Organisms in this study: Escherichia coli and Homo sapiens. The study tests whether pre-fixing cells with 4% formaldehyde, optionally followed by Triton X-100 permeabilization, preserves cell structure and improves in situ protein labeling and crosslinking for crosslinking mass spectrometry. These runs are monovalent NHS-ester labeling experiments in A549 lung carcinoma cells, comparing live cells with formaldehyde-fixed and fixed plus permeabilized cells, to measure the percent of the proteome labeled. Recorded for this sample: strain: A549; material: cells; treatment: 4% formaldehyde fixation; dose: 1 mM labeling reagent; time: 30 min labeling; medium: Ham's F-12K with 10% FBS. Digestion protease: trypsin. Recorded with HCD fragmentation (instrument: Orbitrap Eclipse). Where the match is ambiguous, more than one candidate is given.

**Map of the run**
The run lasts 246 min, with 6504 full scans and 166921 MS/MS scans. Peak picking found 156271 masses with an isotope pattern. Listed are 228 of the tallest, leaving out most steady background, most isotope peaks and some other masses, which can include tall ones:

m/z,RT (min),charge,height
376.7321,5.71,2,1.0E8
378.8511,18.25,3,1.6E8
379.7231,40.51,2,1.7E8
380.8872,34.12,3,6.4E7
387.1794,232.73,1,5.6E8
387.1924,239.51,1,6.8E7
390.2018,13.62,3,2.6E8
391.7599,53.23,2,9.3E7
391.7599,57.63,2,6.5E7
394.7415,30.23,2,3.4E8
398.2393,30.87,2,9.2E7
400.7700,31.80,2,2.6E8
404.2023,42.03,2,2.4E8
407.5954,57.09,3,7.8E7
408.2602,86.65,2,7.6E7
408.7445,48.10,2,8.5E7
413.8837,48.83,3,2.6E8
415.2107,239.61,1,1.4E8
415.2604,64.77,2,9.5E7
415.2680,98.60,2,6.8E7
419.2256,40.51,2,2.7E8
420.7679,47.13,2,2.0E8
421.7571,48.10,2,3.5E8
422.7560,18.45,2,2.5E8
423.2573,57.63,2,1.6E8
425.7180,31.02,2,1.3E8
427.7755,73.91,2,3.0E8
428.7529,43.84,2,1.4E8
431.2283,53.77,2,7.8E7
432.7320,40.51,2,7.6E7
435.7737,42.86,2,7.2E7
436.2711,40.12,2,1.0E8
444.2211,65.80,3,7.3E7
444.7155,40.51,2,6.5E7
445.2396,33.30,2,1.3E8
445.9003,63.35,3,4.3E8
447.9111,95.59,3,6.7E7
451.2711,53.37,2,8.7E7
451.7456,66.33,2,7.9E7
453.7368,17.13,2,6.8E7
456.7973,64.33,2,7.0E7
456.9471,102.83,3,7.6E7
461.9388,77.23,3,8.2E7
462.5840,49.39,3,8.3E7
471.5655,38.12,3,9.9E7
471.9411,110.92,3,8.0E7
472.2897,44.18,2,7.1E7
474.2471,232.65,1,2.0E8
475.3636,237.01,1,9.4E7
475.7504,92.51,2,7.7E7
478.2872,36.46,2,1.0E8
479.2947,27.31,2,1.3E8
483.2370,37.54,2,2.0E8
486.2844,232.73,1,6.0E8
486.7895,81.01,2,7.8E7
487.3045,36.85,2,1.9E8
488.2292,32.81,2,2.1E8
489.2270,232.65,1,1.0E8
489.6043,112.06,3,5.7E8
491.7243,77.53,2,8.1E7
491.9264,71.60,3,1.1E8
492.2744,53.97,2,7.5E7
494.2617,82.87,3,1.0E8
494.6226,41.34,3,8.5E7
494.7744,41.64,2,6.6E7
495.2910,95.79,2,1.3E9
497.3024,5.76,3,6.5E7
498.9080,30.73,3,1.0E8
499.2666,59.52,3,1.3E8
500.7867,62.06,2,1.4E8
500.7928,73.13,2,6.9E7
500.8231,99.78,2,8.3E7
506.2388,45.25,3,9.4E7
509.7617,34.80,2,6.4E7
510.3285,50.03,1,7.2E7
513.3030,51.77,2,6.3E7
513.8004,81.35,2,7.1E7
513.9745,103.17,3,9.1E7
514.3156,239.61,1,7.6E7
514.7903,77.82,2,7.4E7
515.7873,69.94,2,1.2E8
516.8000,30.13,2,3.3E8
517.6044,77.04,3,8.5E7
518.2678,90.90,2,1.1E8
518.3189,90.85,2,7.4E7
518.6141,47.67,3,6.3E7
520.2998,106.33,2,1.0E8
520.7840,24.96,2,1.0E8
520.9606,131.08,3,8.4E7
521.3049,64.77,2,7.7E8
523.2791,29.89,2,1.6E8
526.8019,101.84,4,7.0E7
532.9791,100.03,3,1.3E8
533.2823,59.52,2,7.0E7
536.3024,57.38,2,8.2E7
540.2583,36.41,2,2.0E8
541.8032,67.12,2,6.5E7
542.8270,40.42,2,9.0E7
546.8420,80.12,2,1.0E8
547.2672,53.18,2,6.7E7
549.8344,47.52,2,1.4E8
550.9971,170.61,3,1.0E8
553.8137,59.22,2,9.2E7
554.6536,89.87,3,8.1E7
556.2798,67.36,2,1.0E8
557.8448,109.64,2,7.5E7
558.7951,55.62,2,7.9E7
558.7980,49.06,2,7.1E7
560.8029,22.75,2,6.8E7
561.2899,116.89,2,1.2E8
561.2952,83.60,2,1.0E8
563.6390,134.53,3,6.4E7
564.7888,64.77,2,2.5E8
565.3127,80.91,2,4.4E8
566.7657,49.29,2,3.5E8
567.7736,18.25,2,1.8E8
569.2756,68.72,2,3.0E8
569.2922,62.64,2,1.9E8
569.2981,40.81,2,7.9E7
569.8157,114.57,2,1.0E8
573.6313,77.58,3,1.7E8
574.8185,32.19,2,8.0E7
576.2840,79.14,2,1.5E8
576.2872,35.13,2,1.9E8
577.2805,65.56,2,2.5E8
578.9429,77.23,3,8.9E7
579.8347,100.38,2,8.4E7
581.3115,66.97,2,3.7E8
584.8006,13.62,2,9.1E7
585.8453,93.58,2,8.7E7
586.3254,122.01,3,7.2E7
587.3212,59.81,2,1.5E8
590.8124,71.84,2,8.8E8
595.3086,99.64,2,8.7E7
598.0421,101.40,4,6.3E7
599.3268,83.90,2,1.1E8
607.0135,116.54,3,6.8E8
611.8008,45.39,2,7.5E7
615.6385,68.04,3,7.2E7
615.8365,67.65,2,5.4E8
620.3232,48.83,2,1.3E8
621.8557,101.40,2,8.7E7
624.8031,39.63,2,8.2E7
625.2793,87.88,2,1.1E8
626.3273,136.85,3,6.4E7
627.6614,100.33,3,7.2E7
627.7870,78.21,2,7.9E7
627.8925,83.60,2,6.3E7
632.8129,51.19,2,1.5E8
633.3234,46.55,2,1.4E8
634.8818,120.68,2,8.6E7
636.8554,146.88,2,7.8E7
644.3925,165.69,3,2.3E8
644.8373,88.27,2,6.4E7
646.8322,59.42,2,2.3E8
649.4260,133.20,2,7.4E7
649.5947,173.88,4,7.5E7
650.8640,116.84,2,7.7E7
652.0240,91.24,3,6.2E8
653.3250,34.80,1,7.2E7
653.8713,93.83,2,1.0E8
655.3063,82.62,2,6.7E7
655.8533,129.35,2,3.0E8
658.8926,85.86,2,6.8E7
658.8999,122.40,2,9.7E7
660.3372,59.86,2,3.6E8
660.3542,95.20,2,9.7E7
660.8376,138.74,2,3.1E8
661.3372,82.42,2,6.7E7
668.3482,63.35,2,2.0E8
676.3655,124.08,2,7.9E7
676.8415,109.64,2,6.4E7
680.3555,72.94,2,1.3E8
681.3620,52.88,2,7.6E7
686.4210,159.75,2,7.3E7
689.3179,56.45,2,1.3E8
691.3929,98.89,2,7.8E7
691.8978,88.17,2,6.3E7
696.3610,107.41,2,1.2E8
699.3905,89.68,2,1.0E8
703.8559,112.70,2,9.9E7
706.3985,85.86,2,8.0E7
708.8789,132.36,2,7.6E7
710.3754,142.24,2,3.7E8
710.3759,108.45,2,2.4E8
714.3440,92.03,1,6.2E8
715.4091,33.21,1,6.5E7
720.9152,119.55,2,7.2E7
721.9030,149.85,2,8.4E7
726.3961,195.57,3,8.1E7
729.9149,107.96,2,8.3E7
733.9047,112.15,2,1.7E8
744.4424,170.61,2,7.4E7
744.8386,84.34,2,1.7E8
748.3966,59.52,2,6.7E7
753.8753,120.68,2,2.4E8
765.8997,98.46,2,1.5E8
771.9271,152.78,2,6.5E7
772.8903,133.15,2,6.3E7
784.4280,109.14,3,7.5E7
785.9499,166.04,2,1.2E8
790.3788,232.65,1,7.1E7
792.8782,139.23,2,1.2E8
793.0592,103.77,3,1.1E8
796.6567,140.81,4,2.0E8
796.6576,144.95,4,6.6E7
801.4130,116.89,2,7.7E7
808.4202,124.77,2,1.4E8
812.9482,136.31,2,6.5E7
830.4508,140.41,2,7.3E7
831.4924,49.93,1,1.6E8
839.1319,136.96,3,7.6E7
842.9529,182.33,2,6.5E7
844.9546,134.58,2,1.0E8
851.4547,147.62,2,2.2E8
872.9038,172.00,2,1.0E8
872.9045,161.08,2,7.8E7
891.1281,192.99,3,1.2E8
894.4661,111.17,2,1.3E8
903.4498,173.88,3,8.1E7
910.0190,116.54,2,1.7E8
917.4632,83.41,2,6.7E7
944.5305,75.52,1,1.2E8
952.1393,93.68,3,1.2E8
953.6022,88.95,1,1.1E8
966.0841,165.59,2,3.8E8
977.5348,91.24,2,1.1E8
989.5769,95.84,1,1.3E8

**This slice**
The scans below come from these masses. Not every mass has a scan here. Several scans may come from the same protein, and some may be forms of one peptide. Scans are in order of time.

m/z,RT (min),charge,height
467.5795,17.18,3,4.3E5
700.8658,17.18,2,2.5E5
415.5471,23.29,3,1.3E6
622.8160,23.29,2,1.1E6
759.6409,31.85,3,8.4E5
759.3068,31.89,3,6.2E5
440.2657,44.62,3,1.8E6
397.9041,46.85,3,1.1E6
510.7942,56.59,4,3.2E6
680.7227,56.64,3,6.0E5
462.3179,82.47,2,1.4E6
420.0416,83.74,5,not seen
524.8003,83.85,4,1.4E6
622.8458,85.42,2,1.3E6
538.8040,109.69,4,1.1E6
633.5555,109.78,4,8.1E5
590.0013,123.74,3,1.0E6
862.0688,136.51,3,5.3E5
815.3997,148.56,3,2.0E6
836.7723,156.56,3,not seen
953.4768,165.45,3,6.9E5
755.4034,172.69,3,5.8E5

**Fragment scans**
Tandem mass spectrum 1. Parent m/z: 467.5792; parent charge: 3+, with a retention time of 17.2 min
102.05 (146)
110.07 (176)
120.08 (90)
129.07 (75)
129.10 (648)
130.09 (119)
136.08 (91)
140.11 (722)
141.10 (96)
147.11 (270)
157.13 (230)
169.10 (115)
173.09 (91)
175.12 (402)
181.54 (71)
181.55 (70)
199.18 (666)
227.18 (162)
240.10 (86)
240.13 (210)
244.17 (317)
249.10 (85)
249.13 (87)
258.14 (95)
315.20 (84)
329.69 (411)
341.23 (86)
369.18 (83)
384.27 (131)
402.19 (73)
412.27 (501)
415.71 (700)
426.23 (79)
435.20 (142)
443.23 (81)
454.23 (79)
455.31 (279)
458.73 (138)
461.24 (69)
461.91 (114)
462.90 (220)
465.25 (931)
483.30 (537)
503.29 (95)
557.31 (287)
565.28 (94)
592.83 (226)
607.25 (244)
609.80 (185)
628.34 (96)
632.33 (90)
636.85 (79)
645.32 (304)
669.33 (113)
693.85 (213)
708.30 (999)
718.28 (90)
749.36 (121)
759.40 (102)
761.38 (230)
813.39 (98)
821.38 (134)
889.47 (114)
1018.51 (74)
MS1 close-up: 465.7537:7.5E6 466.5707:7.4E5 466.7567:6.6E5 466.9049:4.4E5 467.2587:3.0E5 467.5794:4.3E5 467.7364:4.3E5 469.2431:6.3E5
Match: ESAK[Propionyl]VGDQAQRR 90%
Interpreted peaks: 102.05 is a1; 175.12 is y1; 329.69 is y5++; 415.71 is y7++; 454.23 is b4-H2O; 465.25 is y8++; 557.31 is y9++; 592.83 is y10++; 813.39 is y7-NH3

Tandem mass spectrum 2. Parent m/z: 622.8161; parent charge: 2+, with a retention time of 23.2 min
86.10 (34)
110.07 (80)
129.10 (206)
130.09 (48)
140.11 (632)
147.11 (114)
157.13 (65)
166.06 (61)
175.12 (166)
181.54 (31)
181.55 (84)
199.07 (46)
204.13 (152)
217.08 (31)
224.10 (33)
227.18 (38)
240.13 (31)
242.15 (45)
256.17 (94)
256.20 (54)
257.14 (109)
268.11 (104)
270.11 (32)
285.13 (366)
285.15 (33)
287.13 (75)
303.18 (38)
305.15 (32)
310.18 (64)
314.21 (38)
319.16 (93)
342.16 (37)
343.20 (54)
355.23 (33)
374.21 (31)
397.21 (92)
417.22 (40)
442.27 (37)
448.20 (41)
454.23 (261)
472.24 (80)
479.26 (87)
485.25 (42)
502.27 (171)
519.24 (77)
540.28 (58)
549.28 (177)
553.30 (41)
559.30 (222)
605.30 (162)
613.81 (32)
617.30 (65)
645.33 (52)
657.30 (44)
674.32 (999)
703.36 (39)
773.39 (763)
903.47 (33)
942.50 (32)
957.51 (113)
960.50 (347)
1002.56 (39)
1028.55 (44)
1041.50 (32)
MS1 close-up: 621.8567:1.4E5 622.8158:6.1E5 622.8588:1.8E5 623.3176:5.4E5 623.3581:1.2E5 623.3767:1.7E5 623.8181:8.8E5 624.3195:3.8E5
Match: ESAK[Propionyl]VGDQAQR 90%
Interpreted peaks: 175.12 is y1; 199.07 is b2-H2O; 217.08 is b2; 256.17 is int(AK[Propionyl]); 270.11 is b3-H2O; 303.18 is y2; 343.20 is int(SAK[Propionyl]); 355.23 is int(AK[Propionyl]V); 374.21 is y3; 442.27 is int(SAK[Propionyl]V); 454.23 is b4-H2O; 472.24 is b4; 479.26 is y8++; 485.25 is y4-NH3; 502.27 is y4; 549.28 is y10-H2O++; 553.30 is b5-H2O; 613.81 is parent-H2O++; 617.30 is y5; 657.30 is y6-NH3; 674.32 is y6; 773.39 is y7; 957.51 is y8; 1028.55 is y9

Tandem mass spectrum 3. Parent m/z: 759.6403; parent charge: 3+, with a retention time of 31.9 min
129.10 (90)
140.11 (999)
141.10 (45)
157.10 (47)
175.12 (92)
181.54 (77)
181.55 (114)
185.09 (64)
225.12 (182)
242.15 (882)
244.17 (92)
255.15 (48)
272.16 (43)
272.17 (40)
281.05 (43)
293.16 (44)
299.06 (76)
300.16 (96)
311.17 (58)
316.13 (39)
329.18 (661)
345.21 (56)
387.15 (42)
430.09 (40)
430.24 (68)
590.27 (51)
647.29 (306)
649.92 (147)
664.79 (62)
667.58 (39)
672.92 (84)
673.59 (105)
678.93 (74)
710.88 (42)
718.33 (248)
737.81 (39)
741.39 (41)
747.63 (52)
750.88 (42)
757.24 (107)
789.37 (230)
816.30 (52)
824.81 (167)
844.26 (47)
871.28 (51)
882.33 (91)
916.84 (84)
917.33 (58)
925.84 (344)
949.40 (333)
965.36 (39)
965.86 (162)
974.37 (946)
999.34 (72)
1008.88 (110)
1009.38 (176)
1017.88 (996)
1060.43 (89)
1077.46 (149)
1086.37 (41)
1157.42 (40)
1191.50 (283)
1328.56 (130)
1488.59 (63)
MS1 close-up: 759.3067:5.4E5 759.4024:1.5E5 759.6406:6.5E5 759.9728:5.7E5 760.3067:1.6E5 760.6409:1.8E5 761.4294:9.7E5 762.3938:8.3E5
Match: GK[Propionyl]SPSDC[Carbamidomethyl]C[Carbamidomethyl]HNQC[Carbamidomethyl]AAGC[Carbamidomethyl]TGPR selected as M+1 90%
Interpreted peaks: 157.10 is int(SP-CO); 175.12 is y1; 185.09 is int(SP); 225.12 is b2-NH3; 242.15 is b2; 244.17 is int(K[Propionyl]S-CO); 255.15 is y2-NH3; 272.16 is int(K[Propionyl]S); 272.17 is y2; 311.17 is b3-H2O; 329.18 is b3; 387.15 is int(SPSD); 430.24 is y4; 590.27 is y5; 647.29 is y6; 649.92 is y17+++; 664.79 is y12++; 678.93 is y18+++; 718.33 is y7; 757.24 is int(PSDC[Carbamidomethyl]C[Carbamidomethyl]H); 789.37 is y8; 816.30 is y14-NH3++; 824.81 is y14++; 882.33 is y15++; 916.84 is y16-H2O++; 917.33 is y16-NH3++; 925.84 is y16++; 949.40 is y9; 965.36 is b17-H2O++; 965.86 is b17-NH3++; 974.37 is b17++; 1008.88 is y18-H2O++; 1009.38 is y18-NH3++; 1017.88 is y18++; 1060.43 is y10-NH3; 1077.46 is y10; 1191.50 is y11; 1328.56 is y12; 1488.59 is y13

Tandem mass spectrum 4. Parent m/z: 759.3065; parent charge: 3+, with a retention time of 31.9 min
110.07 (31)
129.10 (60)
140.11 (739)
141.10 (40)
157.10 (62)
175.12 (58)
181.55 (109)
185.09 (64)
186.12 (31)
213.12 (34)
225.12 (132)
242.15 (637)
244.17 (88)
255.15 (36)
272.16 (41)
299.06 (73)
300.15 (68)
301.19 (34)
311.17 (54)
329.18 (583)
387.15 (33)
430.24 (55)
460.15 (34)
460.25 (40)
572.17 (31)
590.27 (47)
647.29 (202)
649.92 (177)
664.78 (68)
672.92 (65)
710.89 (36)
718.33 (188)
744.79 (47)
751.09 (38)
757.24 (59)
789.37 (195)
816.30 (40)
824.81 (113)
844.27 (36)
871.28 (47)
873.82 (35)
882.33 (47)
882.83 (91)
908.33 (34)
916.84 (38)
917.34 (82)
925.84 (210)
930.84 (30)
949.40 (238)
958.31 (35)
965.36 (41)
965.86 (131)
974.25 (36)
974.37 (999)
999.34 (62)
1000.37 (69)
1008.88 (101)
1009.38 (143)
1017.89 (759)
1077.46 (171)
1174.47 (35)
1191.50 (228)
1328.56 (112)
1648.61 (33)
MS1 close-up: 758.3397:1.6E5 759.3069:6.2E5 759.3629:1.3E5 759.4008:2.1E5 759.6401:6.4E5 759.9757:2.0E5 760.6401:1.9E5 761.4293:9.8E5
Match: GK[Propionyl]SPSDC[Carbamidomethyl]C[Carbamidomethyl]HNQC[Carbamidomethyl]AAGC[Carbamidomethyl]TGPR 90%
Interpreted peaks: 110.07 is immonium H; 157.10 is int(SP-CO); 175.12 is y1; 185.09 is int(SP); 225.12 is b2-NH3; 242.15 is b2; 244.17 is int(K[Propionyl]S-CO); 255.15 is y2-NH3; 272.16 is int(K[Propionyl]S); 301.19 is a3; 311.17 is b3-H2O; 329.18 is b3; 387.15 is int(SPSD); 430.24 is y4; 572.17 is int(C[Carbamidomethyl]C[Carbamidomethyl]HN); 590.27 is y5; 647.29 is y6; 649.92 is y17+++; 664.78 is y12++; 718.33 is y7; 744.79 is y13++; 757.24 is int(PSDC[Carbamidomethyl]C[Carbamidomethyl]H); 789.37 is y8; 816.30 is y14-NH3++; 824.81 is y14++; 873.82 is y15-NH3++; 882.33 is y15++; 882.83 is y15++ iso1; 916.84 is y16-H2O++; 917.34 is y16-NH3++; 925.84 is y16++; 949.40 is y9; 965.36 is b17-H2O++; 965.86 is b17-NH3++; 974.37 is b17++; 1008.88 is y18-H2O++; 1009.38 is y18-NH3++; 1017.89 is y18++; 1077.46 is y10; 1174.47 is y11-NH3; 1191.50 is y11; 1328.56 is y12; 1648.61 is y14

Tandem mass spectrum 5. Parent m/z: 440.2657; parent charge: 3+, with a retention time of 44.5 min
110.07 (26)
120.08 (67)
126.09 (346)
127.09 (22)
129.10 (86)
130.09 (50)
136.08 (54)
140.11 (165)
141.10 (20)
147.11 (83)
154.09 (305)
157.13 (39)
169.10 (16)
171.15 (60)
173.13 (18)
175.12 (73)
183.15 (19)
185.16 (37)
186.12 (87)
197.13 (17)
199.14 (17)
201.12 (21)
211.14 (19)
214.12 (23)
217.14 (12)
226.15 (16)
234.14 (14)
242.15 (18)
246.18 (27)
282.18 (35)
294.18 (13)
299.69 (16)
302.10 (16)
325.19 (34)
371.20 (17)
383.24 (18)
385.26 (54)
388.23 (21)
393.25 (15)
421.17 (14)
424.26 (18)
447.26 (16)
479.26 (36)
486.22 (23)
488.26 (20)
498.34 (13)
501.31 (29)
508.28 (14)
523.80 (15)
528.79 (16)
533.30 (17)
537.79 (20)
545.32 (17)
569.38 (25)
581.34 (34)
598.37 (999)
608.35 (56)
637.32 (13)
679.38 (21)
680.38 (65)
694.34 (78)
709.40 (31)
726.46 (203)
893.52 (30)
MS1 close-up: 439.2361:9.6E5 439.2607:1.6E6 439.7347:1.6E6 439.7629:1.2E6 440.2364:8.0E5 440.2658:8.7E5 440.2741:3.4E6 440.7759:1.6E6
Match: NVLVK[Propionyl]TPQHVK 40%
Interpreted peaks: 110.07 is immonium H; 129.10 is y1-H2O; 130.09 is y1-NH3; 147.11 is y1; 186.12 is a2; 214.12 is b2; 246.18 is y2; 383.24 is y3; 447.26 is y7++; 608.35 is y5; 709.40 is y6; 893.52 is y7

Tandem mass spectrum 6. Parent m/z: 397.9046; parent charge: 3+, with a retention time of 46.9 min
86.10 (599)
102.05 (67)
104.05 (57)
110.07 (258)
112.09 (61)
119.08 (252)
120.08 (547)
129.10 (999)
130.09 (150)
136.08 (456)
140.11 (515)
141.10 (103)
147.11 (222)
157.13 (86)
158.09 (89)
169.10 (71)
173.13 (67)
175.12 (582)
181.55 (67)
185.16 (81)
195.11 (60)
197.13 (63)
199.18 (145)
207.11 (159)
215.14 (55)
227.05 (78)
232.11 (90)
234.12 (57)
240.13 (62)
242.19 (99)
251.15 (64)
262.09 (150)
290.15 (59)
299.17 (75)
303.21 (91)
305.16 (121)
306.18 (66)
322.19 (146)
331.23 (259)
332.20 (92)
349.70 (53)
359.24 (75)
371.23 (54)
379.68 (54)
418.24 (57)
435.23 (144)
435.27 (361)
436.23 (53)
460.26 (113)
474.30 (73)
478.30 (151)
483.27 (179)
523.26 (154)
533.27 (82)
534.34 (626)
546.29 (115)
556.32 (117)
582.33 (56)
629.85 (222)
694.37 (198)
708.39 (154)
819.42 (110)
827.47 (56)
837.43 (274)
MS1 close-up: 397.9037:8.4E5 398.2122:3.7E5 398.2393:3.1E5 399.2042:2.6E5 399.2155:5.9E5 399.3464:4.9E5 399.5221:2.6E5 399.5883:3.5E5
Match: ILKETEFK[Propionyl]K 90%
Interpreted peaks: 86.10 is immonium L/I; 102.05 is immonium E; 120.08 is immonium F; 129.10 is y1-H2O; 130.09 is y1-NH3; 147.11 is y1; 199.18 is a2; 331.23 is y2; 371.23 is int(LKE); 478.30 is y3; 483.27 is y7++; 708.39 is y5; 819.42 is y6-H2O; 837.43 is y6

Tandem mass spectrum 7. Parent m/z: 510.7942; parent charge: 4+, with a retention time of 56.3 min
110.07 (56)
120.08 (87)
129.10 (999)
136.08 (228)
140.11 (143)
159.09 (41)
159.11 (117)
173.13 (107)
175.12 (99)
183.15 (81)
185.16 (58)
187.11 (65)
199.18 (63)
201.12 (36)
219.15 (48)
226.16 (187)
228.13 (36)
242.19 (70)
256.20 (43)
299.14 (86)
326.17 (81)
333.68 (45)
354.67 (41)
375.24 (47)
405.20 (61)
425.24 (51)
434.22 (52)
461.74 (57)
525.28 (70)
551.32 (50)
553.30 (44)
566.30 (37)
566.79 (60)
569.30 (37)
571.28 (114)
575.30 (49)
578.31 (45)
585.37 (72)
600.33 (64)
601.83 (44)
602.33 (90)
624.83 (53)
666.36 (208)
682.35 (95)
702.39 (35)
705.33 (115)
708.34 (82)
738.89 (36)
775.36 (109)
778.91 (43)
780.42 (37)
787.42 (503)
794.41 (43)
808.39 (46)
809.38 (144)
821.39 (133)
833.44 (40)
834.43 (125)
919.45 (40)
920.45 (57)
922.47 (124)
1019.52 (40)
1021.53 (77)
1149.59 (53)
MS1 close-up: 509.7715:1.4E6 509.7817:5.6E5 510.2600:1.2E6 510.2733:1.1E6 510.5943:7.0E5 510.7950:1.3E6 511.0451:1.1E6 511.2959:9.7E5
Match: LKPKPIDVQVITHHMQR 99%
Interpreted peaks: 110.07 is immonium H; 175.12 is y1; 242.19 is b2; 326.17 is int(PID); 354.67 is y5++; 405.20 is y6++; 425.24 is int(PIDV); 434.22 is y3; 461.74 is y7++; 525.28 is y13+++; 551.32 is int(PKPID); 553.30 is int(PIDVQ); 566.30 is y9-H2O++; 566.79 is y9-NH3++; 571.28 is y4; 575.30 is y9++; 600.33 is y15+++; 624.83 is y10++; 682.35 is y11++; 708.34 is y5; 738.89 is y12++; 778.91 is y13-NH3++; 787.42 is y13++; 809.38 is y6; 922.47 is y7; 1021.53 is y8; 1149.59 is y9

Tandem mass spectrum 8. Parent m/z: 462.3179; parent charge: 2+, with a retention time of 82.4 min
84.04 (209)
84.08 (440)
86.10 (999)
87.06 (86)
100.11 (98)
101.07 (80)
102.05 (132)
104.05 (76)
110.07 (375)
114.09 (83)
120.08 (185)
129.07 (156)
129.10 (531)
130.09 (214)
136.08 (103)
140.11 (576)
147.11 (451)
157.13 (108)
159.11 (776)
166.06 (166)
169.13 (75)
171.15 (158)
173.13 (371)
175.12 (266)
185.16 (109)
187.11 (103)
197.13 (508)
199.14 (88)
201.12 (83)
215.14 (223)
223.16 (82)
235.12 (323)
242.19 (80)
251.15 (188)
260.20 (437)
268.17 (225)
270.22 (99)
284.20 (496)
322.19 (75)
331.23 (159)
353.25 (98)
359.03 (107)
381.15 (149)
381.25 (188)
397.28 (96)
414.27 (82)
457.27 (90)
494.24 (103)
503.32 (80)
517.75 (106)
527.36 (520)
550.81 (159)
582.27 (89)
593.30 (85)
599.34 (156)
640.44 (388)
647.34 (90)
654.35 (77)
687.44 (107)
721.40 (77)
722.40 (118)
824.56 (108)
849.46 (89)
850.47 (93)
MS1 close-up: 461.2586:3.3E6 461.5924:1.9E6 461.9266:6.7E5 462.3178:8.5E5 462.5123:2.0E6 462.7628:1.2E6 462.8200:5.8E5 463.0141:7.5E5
Match: VK[Propionyl]IPVAIK 90%
Interpreted peaks: 84.08 is immonium K-NH3; 86.10 is immonium L/I; 129.10 is y1-H2O; 130.09 is y1-NH3; 147.11 is y1; 242.19 is y2-H2O; 260.20 is y2; 268.17 is int(PVA); 284.20 is b2; 331.23 is y3; 381.25 is int(IPVA); 397.28 is b3; 527.36 is y5; 640.44 is y6; 824.56 is y7

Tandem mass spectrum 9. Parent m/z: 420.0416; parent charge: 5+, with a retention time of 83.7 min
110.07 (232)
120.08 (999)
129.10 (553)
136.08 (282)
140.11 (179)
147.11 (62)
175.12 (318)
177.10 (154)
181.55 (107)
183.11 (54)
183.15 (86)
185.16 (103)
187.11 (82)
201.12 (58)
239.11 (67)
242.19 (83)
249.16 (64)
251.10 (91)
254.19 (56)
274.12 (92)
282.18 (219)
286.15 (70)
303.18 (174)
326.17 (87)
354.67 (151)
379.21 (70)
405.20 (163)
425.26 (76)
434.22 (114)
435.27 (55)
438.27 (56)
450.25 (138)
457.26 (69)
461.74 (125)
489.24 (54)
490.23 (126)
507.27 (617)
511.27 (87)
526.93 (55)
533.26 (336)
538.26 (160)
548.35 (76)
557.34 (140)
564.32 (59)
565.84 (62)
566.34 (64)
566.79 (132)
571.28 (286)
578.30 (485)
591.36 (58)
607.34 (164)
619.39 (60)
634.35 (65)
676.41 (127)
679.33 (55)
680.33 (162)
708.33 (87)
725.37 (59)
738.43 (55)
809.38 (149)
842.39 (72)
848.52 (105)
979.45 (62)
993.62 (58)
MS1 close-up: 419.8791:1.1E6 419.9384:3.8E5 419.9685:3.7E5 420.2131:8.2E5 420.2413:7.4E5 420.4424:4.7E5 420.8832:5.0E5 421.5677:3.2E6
Compared with scan 7, this peptide measures about 56.02 Da heavier. The peaks in common include scan 7's y1, y3, y4, y5, y5++, y6, y6++ and y7++.
Match: LKPK[Propionyl]PIDVQVITHHMQR 75%; or LK[Propionyl]PKPIDVQVITHHMQR 15%
Interpreted peaks (top candidate): 110.07 is immonium H; 175.12 is y1; 242.19 is b2; 286.15 is y2-NH3; 303.18 is y2; 326.17 is int(PID); 354.67 is y5++; 405.20 is y6++; 434.22 is y3; 461.74 is y7++; 511.27 is y8++; 566.79 is y9-NH3++; 571.28 is y4; 607.34 is int(PK[Propionyl]PID); 708.33 is y5; 809.38 is y6; 848.52 is b7

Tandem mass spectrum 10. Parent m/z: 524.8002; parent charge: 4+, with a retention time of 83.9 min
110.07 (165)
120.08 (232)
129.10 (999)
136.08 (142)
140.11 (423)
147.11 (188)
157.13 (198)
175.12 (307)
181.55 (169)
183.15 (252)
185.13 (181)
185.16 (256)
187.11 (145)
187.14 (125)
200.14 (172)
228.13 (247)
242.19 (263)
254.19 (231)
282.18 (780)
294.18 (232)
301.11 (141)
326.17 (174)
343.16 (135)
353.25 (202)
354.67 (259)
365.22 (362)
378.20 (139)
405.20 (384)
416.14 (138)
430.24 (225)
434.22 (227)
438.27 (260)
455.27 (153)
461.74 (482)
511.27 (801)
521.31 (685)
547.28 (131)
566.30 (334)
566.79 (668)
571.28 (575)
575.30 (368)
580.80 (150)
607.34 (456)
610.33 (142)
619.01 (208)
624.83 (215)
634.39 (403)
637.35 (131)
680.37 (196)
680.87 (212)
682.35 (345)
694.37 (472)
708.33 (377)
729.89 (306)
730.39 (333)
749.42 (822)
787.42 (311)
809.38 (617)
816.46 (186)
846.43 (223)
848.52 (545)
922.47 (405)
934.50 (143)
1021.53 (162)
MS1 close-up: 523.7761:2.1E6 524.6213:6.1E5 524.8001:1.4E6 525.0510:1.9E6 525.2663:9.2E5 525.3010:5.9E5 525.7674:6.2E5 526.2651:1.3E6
Against scan 7, the neutral mass is about 56.02 Da heavier. Recurring here: scan 7's y6++, y7, y7++, y8, y9++, y10++, y11++ and y13++. Shifted by that mass, divided by the ion's charge: that scan's y15+++ to 619.01.
Match: LKPK[Propionyl]PIDVQVITHHMQR 70%; or LK[Propionyl]PKPIDVQVITHHMQR 15%
Interpreted peaks (top candidate): 110.07 is immonium H; 175.12 is y1; 200.14 is int(VQ-CO); 228.13 is int(VQ); 242.19 is b2; 254.19 is int(PK[Propionyl]-CO); 282.18 is int(PK[Propionyl]); 326.17 is int(PID); 343.16 is int(DVQ); 354.67 is y5++; 405.20 is y6++; 434.22 is y3; 461.74 is y7++; 511.27 is y8++; 566.30 is y9-H2O++; 566.79 is y9-NH3++; 571.28 is y4; 575.30 is y9++; 607.34 is int(PK[Propionyl]PID); 619.01 is y15+++; 624.83 is y10++; 682.35 is y11++; 708.33 is y5; 729.89 is y12-H2O++; 730.39 is y12-H2O++ iso1; 787.42 is y13++; 809.38 is y6; 848.52 is b7; 922.47 is y7; 1021.53 is y8

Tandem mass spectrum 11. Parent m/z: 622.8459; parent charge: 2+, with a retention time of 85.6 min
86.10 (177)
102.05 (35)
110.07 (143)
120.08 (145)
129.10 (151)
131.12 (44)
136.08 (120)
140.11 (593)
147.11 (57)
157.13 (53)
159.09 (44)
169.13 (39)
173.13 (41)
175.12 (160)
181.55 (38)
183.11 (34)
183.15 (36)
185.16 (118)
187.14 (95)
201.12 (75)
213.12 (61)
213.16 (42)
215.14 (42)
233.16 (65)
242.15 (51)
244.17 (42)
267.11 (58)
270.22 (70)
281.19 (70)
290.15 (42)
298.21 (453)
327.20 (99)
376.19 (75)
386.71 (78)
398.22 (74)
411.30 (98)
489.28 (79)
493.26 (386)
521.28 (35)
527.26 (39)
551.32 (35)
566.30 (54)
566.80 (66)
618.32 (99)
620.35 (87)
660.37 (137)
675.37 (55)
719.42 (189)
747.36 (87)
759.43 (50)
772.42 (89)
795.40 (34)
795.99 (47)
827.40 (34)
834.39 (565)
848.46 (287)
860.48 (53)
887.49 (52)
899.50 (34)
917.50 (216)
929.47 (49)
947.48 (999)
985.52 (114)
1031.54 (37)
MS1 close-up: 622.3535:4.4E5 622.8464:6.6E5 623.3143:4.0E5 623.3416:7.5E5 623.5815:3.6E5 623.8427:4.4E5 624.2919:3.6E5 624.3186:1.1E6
Match: LK[Propionyl]LSEELSGGR 90%
Interpreted peaks: 86.10 is immonium L/I; 102.05 is immonium E; 175.12 is y1; 270.22 is a2; 281.19 is b2-NH3; 298.21 is b2; 376.19 is y4; 411.30 is b3; 489.28 is y5; 566.30 is y10++; 566.80 is y10++ iso1; 618.32 is y6; 747.36 is y7; 834.39 is y8; 929.47 is y9-H2O; 947.48 is y9

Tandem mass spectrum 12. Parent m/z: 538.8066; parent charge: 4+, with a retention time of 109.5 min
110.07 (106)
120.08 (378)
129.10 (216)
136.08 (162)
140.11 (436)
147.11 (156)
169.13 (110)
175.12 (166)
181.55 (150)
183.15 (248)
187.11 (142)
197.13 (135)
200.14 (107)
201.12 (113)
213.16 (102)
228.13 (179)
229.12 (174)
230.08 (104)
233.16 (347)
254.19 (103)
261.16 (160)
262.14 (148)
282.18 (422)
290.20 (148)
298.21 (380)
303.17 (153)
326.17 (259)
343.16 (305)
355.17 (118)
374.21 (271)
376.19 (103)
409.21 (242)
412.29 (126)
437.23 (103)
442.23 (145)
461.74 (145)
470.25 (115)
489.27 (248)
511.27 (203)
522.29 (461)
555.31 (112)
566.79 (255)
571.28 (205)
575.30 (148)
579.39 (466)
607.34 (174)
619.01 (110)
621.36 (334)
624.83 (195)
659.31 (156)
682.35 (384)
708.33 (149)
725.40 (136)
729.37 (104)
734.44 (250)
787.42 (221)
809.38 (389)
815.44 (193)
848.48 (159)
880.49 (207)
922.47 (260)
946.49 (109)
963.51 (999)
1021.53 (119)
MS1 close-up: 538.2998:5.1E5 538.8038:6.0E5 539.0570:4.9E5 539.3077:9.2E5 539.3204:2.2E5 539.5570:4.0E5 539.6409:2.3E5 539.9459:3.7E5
Relative to scan 7, the neutral mass is about 112.05 Da heavier. Shared peaks include scan 7's y6, y7, y7++, y8, y9++, y10++, y11++ and y13++.
Match: LK[Propionyl]PK[Propionyl]PIDVQVITHHMQR 85%
Interpreted peaks: 110.07 is immonium H; 175.12 is y1; 290.20 is b4++; 298.21 is b2; 326.17 is int(PID); 343.16 is int(DVQ); 442.23 is int(DVQV); 461.74 is y7++; 511.27 is y8++; 566.79 is y9-NH3++; 571.28 is y4; 575.30 is y9++; 579.39 is b4; 607.34 is int(PK[Propionyl]PID); 619.01 is y15+++; 624.83 is y10++; 682.35 is y11++; 708.33 is y5; 787.42 is y13++; 809.38 is y6; 922.47 is y7; 1021.53 is y8

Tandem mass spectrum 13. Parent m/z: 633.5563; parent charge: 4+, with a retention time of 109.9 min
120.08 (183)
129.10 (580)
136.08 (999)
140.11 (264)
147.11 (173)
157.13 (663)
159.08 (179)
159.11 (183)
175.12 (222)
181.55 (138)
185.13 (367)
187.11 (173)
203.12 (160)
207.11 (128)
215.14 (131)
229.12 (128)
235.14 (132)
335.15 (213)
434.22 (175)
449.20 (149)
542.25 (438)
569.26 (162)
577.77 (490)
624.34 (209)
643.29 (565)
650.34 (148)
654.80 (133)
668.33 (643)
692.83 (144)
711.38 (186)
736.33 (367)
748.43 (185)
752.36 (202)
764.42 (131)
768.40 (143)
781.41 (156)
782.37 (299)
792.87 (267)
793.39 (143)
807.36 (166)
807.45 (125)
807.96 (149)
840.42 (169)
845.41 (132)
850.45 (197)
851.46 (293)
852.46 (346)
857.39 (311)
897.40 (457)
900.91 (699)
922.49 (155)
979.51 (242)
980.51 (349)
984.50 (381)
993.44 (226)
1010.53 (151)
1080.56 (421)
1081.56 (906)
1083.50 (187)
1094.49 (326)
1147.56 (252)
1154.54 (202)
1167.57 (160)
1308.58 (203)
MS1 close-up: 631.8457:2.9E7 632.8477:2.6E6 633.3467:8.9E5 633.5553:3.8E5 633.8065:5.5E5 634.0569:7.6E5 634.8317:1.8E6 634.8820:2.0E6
Match: ANKEILDEAYVMASVDNPHVC[Carbamidomethyl]R 99%
Interpreted peaks: 136.08 is immonium Y; 175.12 is y1; 335.15 is y2; 434.22 is y3; 449.20 is y7++; 542.25 is y9++; 569.26 is y10-NH3++; 577.77 is y10++; 643.29 is y11++; 668.33 is y5; 692.83 is y12++; 782.37 is y6; 897.40 is y7; 984.50 is b9; 1083.50 is y9; 1147.56 is b10; 1154.54 is y10
Looks chimeric with: VSELYDVTWEEMRDK (3+, m/z 633.96): 147.11 is y1; 187.11 is b2; 807.36 is y6; 993.44 is y7; 1094.49 is y8; 1308.58 is y10

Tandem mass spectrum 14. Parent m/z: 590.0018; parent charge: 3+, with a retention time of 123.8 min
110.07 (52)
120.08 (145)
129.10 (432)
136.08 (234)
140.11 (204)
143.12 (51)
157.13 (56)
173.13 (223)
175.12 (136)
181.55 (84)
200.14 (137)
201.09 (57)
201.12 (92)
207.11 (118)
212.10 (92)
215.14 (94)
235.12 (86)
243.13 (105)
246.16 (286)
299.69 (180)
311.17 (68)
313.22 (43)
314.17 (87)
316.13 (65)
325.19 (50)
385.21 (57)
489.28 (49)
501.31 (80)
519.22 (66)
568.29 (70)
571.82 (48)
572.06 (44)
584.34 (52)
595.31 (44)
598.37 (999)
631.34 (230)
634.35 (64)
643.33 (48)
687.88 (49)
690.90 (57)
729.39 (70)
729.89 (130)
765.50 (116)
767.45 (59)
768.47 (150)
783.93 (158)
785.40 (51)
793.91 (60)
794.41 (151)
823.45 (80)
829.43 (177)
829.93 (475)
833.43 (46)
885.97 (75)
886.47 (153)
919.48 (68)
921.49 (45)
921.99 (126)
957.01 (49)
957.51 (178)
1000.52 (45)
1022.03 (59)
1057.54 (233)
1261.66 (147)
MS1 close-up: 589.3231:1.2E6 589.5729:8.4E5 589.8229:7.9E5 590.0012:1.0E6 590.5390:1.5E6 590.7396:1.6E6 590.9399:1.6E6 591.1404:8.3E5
Match: AYPHVFTK[Propionyl]GIPNVLR 90%
Interpreted peaks: 110.07 is immonium H; 120.08 is immonium F; 136.08 is immonium Y; 175.12 is y1; 207.11 is a2; 299.69 is y5++; 311.17 is int(PNV); 325.19 is int(IPN); 501.31 is y4; 568.29 is b5; 598.37 is y5; 767.45 is y13++; 768.47 is y7; 1000.52 is b8; 1057.54 is b9

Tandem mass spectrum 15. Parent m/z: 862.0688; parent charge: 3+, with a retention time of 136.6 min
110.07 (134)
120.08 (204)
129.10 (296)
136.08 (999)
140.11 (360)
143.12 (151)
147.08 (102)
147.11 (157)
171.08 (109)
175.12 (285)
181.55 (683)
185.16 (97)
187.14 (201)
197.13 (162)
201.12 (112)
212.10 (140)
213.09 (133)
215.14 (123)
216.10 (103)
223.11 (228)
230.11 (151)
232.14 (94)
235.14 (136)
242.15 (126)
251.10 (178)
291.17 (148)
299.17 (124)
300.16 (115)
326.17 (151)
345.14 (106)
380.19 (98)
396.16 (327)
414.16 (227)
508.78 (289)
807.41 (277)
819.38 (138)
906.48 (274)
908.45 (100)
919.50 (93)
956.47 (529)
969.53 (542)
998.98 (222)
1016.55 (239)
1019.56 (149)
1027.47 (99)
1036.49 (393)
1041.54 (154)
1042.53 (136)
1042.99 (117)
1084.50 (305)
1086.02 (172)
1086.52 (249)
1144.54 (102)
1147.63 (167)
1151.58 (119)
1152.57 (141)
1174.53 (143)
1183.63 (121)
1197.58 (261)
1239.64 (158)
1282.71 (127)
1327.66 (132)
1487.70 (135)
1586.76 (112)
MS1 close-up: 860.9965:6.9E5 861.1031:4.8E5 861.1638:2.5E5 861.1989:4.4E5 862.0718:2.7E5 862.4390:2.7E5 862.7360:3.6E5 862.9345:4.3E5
Match: YSYVC[Carbamidomethyl]PDLVK[Propionyl]EFNKYDTDGSK 85%
Interpreted peaks: 120.08 is immonium F; 129.10 is y1-H2O; 136.08 is immonium Y; 147.11 is y1; 223.11 is a2; 251.10 is b2; 291.17 is y3; 326.17 is int(PDL); 396.16 is b3-H2O; 414.16 is b3; 956.47 is y16++; 1027.47 is y9; 1036.49 is y17++; 1086.02 is y18++; 1086.52 is y18++ iso1; 1174.53 is y10; 1487.70 is y12; 1586.76 is y13

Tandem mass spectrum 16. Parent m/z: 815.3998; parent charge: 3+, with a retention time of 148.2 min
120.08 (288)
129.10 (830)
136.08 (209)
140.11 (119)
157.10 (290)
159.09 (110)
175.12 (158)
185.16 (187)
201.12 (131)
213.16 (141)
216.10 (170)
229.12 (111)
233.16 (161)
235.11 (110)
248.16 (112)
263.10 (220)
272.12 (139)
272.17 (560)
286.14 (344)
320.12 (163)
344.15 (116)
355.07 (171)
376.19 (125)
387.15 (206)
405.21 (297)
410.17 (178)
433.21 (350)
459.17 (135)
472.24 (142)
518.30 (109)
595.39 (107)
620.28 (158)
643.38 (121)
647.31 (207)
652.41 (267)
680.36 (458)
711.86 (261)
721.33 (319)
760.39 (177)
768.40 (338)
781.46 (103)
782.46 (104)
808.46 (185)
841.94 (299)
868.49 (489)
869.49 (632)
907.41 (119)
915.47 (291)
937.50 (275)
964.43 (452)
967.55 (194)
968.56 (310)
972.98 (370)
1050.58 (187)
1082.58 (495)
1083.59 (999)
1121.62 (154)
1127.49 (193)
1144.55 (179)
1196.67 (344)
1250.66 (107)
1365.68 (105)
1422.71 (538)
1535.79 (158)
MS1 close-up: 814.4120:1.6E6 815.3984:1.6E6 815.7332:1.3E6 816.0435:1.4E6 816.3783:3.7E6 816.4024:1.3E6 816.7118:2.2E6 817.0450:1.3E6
Match: GVDDLDFFIGDEAIEKPTYATK 99%
Interpreted peaks: 120.08 is immonium F; 129.10 is a2; 136.08 is immonium Y; 157.10 is b2; 248.16 is y2; 272.12 is b3; 344.15 is int(DDL); 376.19 is int(LDF); 387.15 is b4; 410.17 is int(DFF); 459.17 is int(DDLD); 680.36 is y6; 711.86 is y13++; 768.40 is y14++; 808.46 is y7; 841.94 is y15++; 915.47 is y16++; 937.50 is y8; 972.98 is y17++; 1050.58 is y9; 1121.62 is y10; 1144.55 is y20++; 1250.66 is y11; 1365.68 is y12; 1422.71 is y13; 1535.79 is y14
Looks chimeric with: IGDFIDVSEGPLIPR (2+, m/z 814.44): 175.12 is y1; 272.17 is y2; 286.14 is b3; 433.21 is b4; 595.39 is y5; 652.41 is y6; 781.46 is y7; 868.49 is y8; 967.55 is y9; 1082.58 is y10

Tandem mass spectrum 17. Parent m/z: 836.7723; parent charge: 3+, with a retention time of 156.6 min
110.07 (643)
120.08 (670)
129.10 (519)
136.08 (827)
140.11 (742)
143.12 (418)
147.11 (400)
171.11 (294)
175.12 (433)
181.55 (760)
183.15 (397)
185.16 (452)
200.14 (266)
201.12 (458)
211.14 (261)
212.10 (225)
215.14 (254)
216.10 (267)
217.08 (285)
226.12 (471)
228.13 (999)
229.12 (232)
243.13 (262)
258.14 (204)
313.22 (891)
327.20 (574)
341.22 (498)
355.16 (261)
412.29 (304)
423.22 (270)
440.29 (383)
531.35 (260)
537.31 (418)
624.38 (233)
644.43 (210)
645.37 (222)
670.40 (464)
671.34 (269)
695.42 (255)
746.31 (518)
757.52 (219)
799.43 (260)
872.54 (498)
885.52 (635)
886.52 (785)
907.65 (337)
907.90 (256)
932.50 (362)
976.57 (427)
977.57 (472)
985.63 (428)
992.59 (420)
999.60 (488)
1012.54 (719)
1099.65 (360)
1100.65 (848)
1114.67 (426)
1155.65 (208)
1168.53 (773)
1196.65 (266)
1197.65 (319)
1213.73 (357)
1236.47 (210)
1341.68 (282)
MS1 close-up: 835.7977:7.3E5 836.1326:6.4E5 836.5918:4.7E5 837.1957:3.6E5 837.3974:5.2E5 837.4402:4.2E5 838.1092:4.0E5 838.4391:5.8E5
Match: GDSFTHTPPLDPQELDILK[Propionyl]TVK selected as M+1 40%
Interpreted peaks: 110.07 is immonium H; 120.08 is immonium F; 129.10 is y1-H2O; 147.11 is y1; 355.16 is int(PQE); 423.22 is int(PPLD); 531.35 is y4; 644.43 is y5; 670.40 is y11++; 746.31 is b7; 757.52 is y6; 872.54 is y7; 985.63 is y8; 1114.67 is y9; 1168.53 is b11

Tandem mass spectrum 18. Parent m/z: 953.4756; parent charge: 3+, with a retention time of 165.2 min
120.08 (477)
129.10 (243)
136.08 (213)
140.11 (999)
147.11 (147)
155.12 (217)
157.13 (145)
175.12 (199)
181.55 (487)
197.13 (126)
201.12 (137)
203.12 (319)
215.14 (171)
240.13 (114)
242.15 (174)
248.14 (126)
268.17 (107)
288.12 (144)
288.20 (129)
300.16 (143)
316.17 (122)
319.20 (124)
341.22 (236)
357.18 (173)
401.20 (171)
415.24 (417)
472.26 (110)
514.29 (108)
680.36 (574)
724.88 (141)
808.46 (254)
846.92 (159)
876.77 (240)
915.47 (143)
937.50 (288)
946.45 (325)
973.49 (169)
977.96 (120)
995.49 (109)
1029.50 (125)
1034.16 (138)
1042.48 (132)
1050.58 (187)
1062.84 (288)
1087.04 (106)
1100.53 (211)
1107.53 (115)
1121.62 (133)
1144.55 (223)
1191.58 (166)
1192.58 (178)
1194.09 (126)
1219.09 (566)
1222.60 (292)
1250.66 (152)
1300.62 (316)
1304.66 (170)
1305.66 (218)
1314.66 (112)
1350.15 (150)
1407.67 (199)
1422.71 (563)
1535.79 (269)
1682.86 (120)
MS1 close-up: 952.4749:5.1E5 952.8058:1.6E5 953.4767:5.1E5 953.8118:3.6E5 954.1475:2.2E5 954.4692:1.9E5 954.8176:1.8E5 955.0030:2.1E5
Compared with scan 16, this peptide measures about 414.23 Da heavier. The peaks in common include scan 16's y8, y9, y10, y11, y13, y14, y16++ and y20++.
Match: VMK[Propionyl]GVDDLDFFIGDEAIEKPTYATK 90%
Interpreted peaks: 120.08 is immonium F; 129.10 is y1-H2O; 136.08 is immonium Y; 147.11 is y1; 203.12 is a2; 242.15 is int(K[Propionyl]G); 316.17 is int(MK[Propionyl]); 319.20 is y3; 341.22 is int(K[Propionyl]GV); 415.24 is b3; 472.26 is b4; 680.36 is y6; 808.46 is y7; 876.77 is y23+++; 915.47 is y16++; 937.50 is y8; 1029.50 is b9; 1050.58 is y9; 1087.04 is y19++; 1121.62 is y10; 1144.55 is y20++; 1194.09 is y21++; 1222.60 is y22++; 1250.66 is y11; 1305.66 is y23-H2O++; 1314.66 is y23++; 1422.71 is y13; 1535.79 is y14; 1682.86 is y15

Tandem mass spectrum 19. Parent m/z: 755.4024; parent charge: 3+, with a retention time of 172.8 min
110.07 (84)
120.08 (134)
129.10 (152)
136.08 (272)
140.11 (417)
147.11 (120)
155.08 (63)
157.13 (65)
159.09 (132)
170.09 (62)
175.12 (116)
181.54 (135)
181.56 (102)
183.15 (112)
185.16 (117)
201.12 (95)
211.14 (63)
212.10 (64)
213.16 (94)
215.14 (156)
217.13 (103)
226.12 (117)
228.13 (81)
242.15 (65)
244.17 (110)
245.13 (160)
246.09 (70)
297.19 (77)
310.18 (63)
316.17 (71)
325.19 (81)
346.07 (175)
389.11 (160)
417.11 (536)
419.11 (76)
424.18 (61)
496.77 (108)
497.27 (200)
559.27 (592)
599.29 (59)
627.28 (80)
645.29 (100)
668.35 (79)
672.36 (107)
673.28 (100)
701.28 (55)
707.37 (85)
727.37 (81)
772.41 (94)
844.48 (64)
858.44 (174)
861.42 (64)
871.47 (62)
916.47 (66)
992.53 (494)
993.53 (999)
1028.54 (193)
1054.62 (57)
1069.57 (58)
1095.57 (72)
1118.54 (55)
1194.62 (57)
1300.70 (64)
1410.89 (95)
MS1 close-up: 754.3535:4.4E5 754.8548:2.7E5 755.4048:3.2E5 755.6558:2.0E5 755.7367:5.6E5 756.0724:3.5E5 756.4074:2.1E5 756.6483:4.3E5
Match: VLGSGAFGTVYK[Propionyl]GLWIPEGEK 40%
Interpreted peaks: 120.08 is immonium F; 129.10 is y1-H2O; 136.08 is immonium Y; 147.11 is y1; 159.09 is immonium W; 185.16 is a2; 213.16 is b2; 559.27 is y5; 672.36 is y6; 858.44 is y7; 871.47 is b10-H2O; 1028.54 is y9

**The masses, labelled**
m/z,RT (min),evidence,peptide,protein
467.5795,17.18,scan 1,ESAK[Propionyl]VGDQAQRR,ACTR3
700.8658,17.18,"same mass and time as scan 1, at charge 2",ESAK[Propionyl]VGDQAQRR,ACTR3
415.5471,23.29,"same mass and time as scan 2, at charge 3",ESAK[Propionyl]VGDQAQR,ACTR3
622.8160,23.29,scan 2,ESAK[Propionyl]VGDQAQR,ACTR3
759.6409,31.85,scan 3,GK[Propionyl]SPSDC[Carbamidomethyl]C[Carbamidomethyl]HNQC[Carbamidomethyl]AAGC[Carbamidomethyl]TGPR selected as M+1,EGFR
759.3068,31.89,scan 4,GK[Propionyl]SPSDC[Carbamidomethyl]C[Carbamidomethyl]HNQC[Carbamidomethyl]AAGC[Carbamidomethyl]TGPR,EGFR
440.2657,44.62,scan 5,NVLVK[Propionyl]TPQHVK (only a guess),"EGFR, if the peptide is right"
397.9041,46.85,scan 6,ILKETEFK[Propionyl]K,EGFR
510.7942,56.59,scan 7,LKPKPIDVQVITHHMQR,ACTR3
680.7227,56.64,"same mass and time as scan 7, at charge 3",LKPKPIDVQVITHHMQR,ACTR3
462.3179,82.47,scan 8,VK[Propionyl]IPVAIK,EGFR (or a close relative)
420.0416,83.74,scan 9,LKPK[Propionyl]PIDVQVITHHMQR (site uncertain),ACTR3
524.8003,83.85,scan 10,LKPK[Propionyl]PIDVQVITHHMQR (site uncertain),ACTR3
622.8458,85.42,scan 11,LK[Propionyl]LSEELSGGR,ACTR3
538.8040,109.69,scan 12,LK[Propionyl]PK[Propionyl]PIDVQVITHHMQR,ACTR3
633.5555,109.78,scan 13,ANKEILDEAYVMASVDNPHVC[Carbamidomethyl]R,EGFR
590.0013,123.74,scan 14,AYPHVFTK[Propionyl]GIPNVLR,UQCRQ
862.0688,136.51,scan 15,YSYVC[Carbamidomethyl]PDLVK[Propionyl]EFNKYDTDGSK,ACTR3
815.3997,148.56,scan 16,GVDDLDFFIGDEAIEKPTYATK,ACTR3
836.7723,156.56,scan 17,GDSFTHTPPLDPQELDILK[Propionyl]TVK selected as M+1 (only a guess),"EGFR, if the peptide is right"
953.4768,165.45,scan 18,VMK[Propionyl]GVDDLDFFIGDEAIEKPTYATK,ACTR3
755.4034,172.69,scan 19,VLGSGAFGTVYK[Propionyl]GLWIPEGEK (only a guess),"EGFR, if the peptide is right"

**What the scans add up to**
- Scans 1, 2, 7, 9, 10, 11, 12, 15, 16 and 18: 7 peptides of Actin-related protein 3 (ACTR3, P61158). These scans cover residues 39-75, 231-251 and 347-374 of its 418 residues.
- Scans 3, 4, 6, 8 and 13: 4 peptides of Epidermal growth factor receptor (EGFR, P00533). These scans cover residues 225-244, 706-714, 738-745 and 755-776 of its 1210 residues. 1 of the peptides could also come from a close relative. Scans 5, 17 and 19 may belong here too.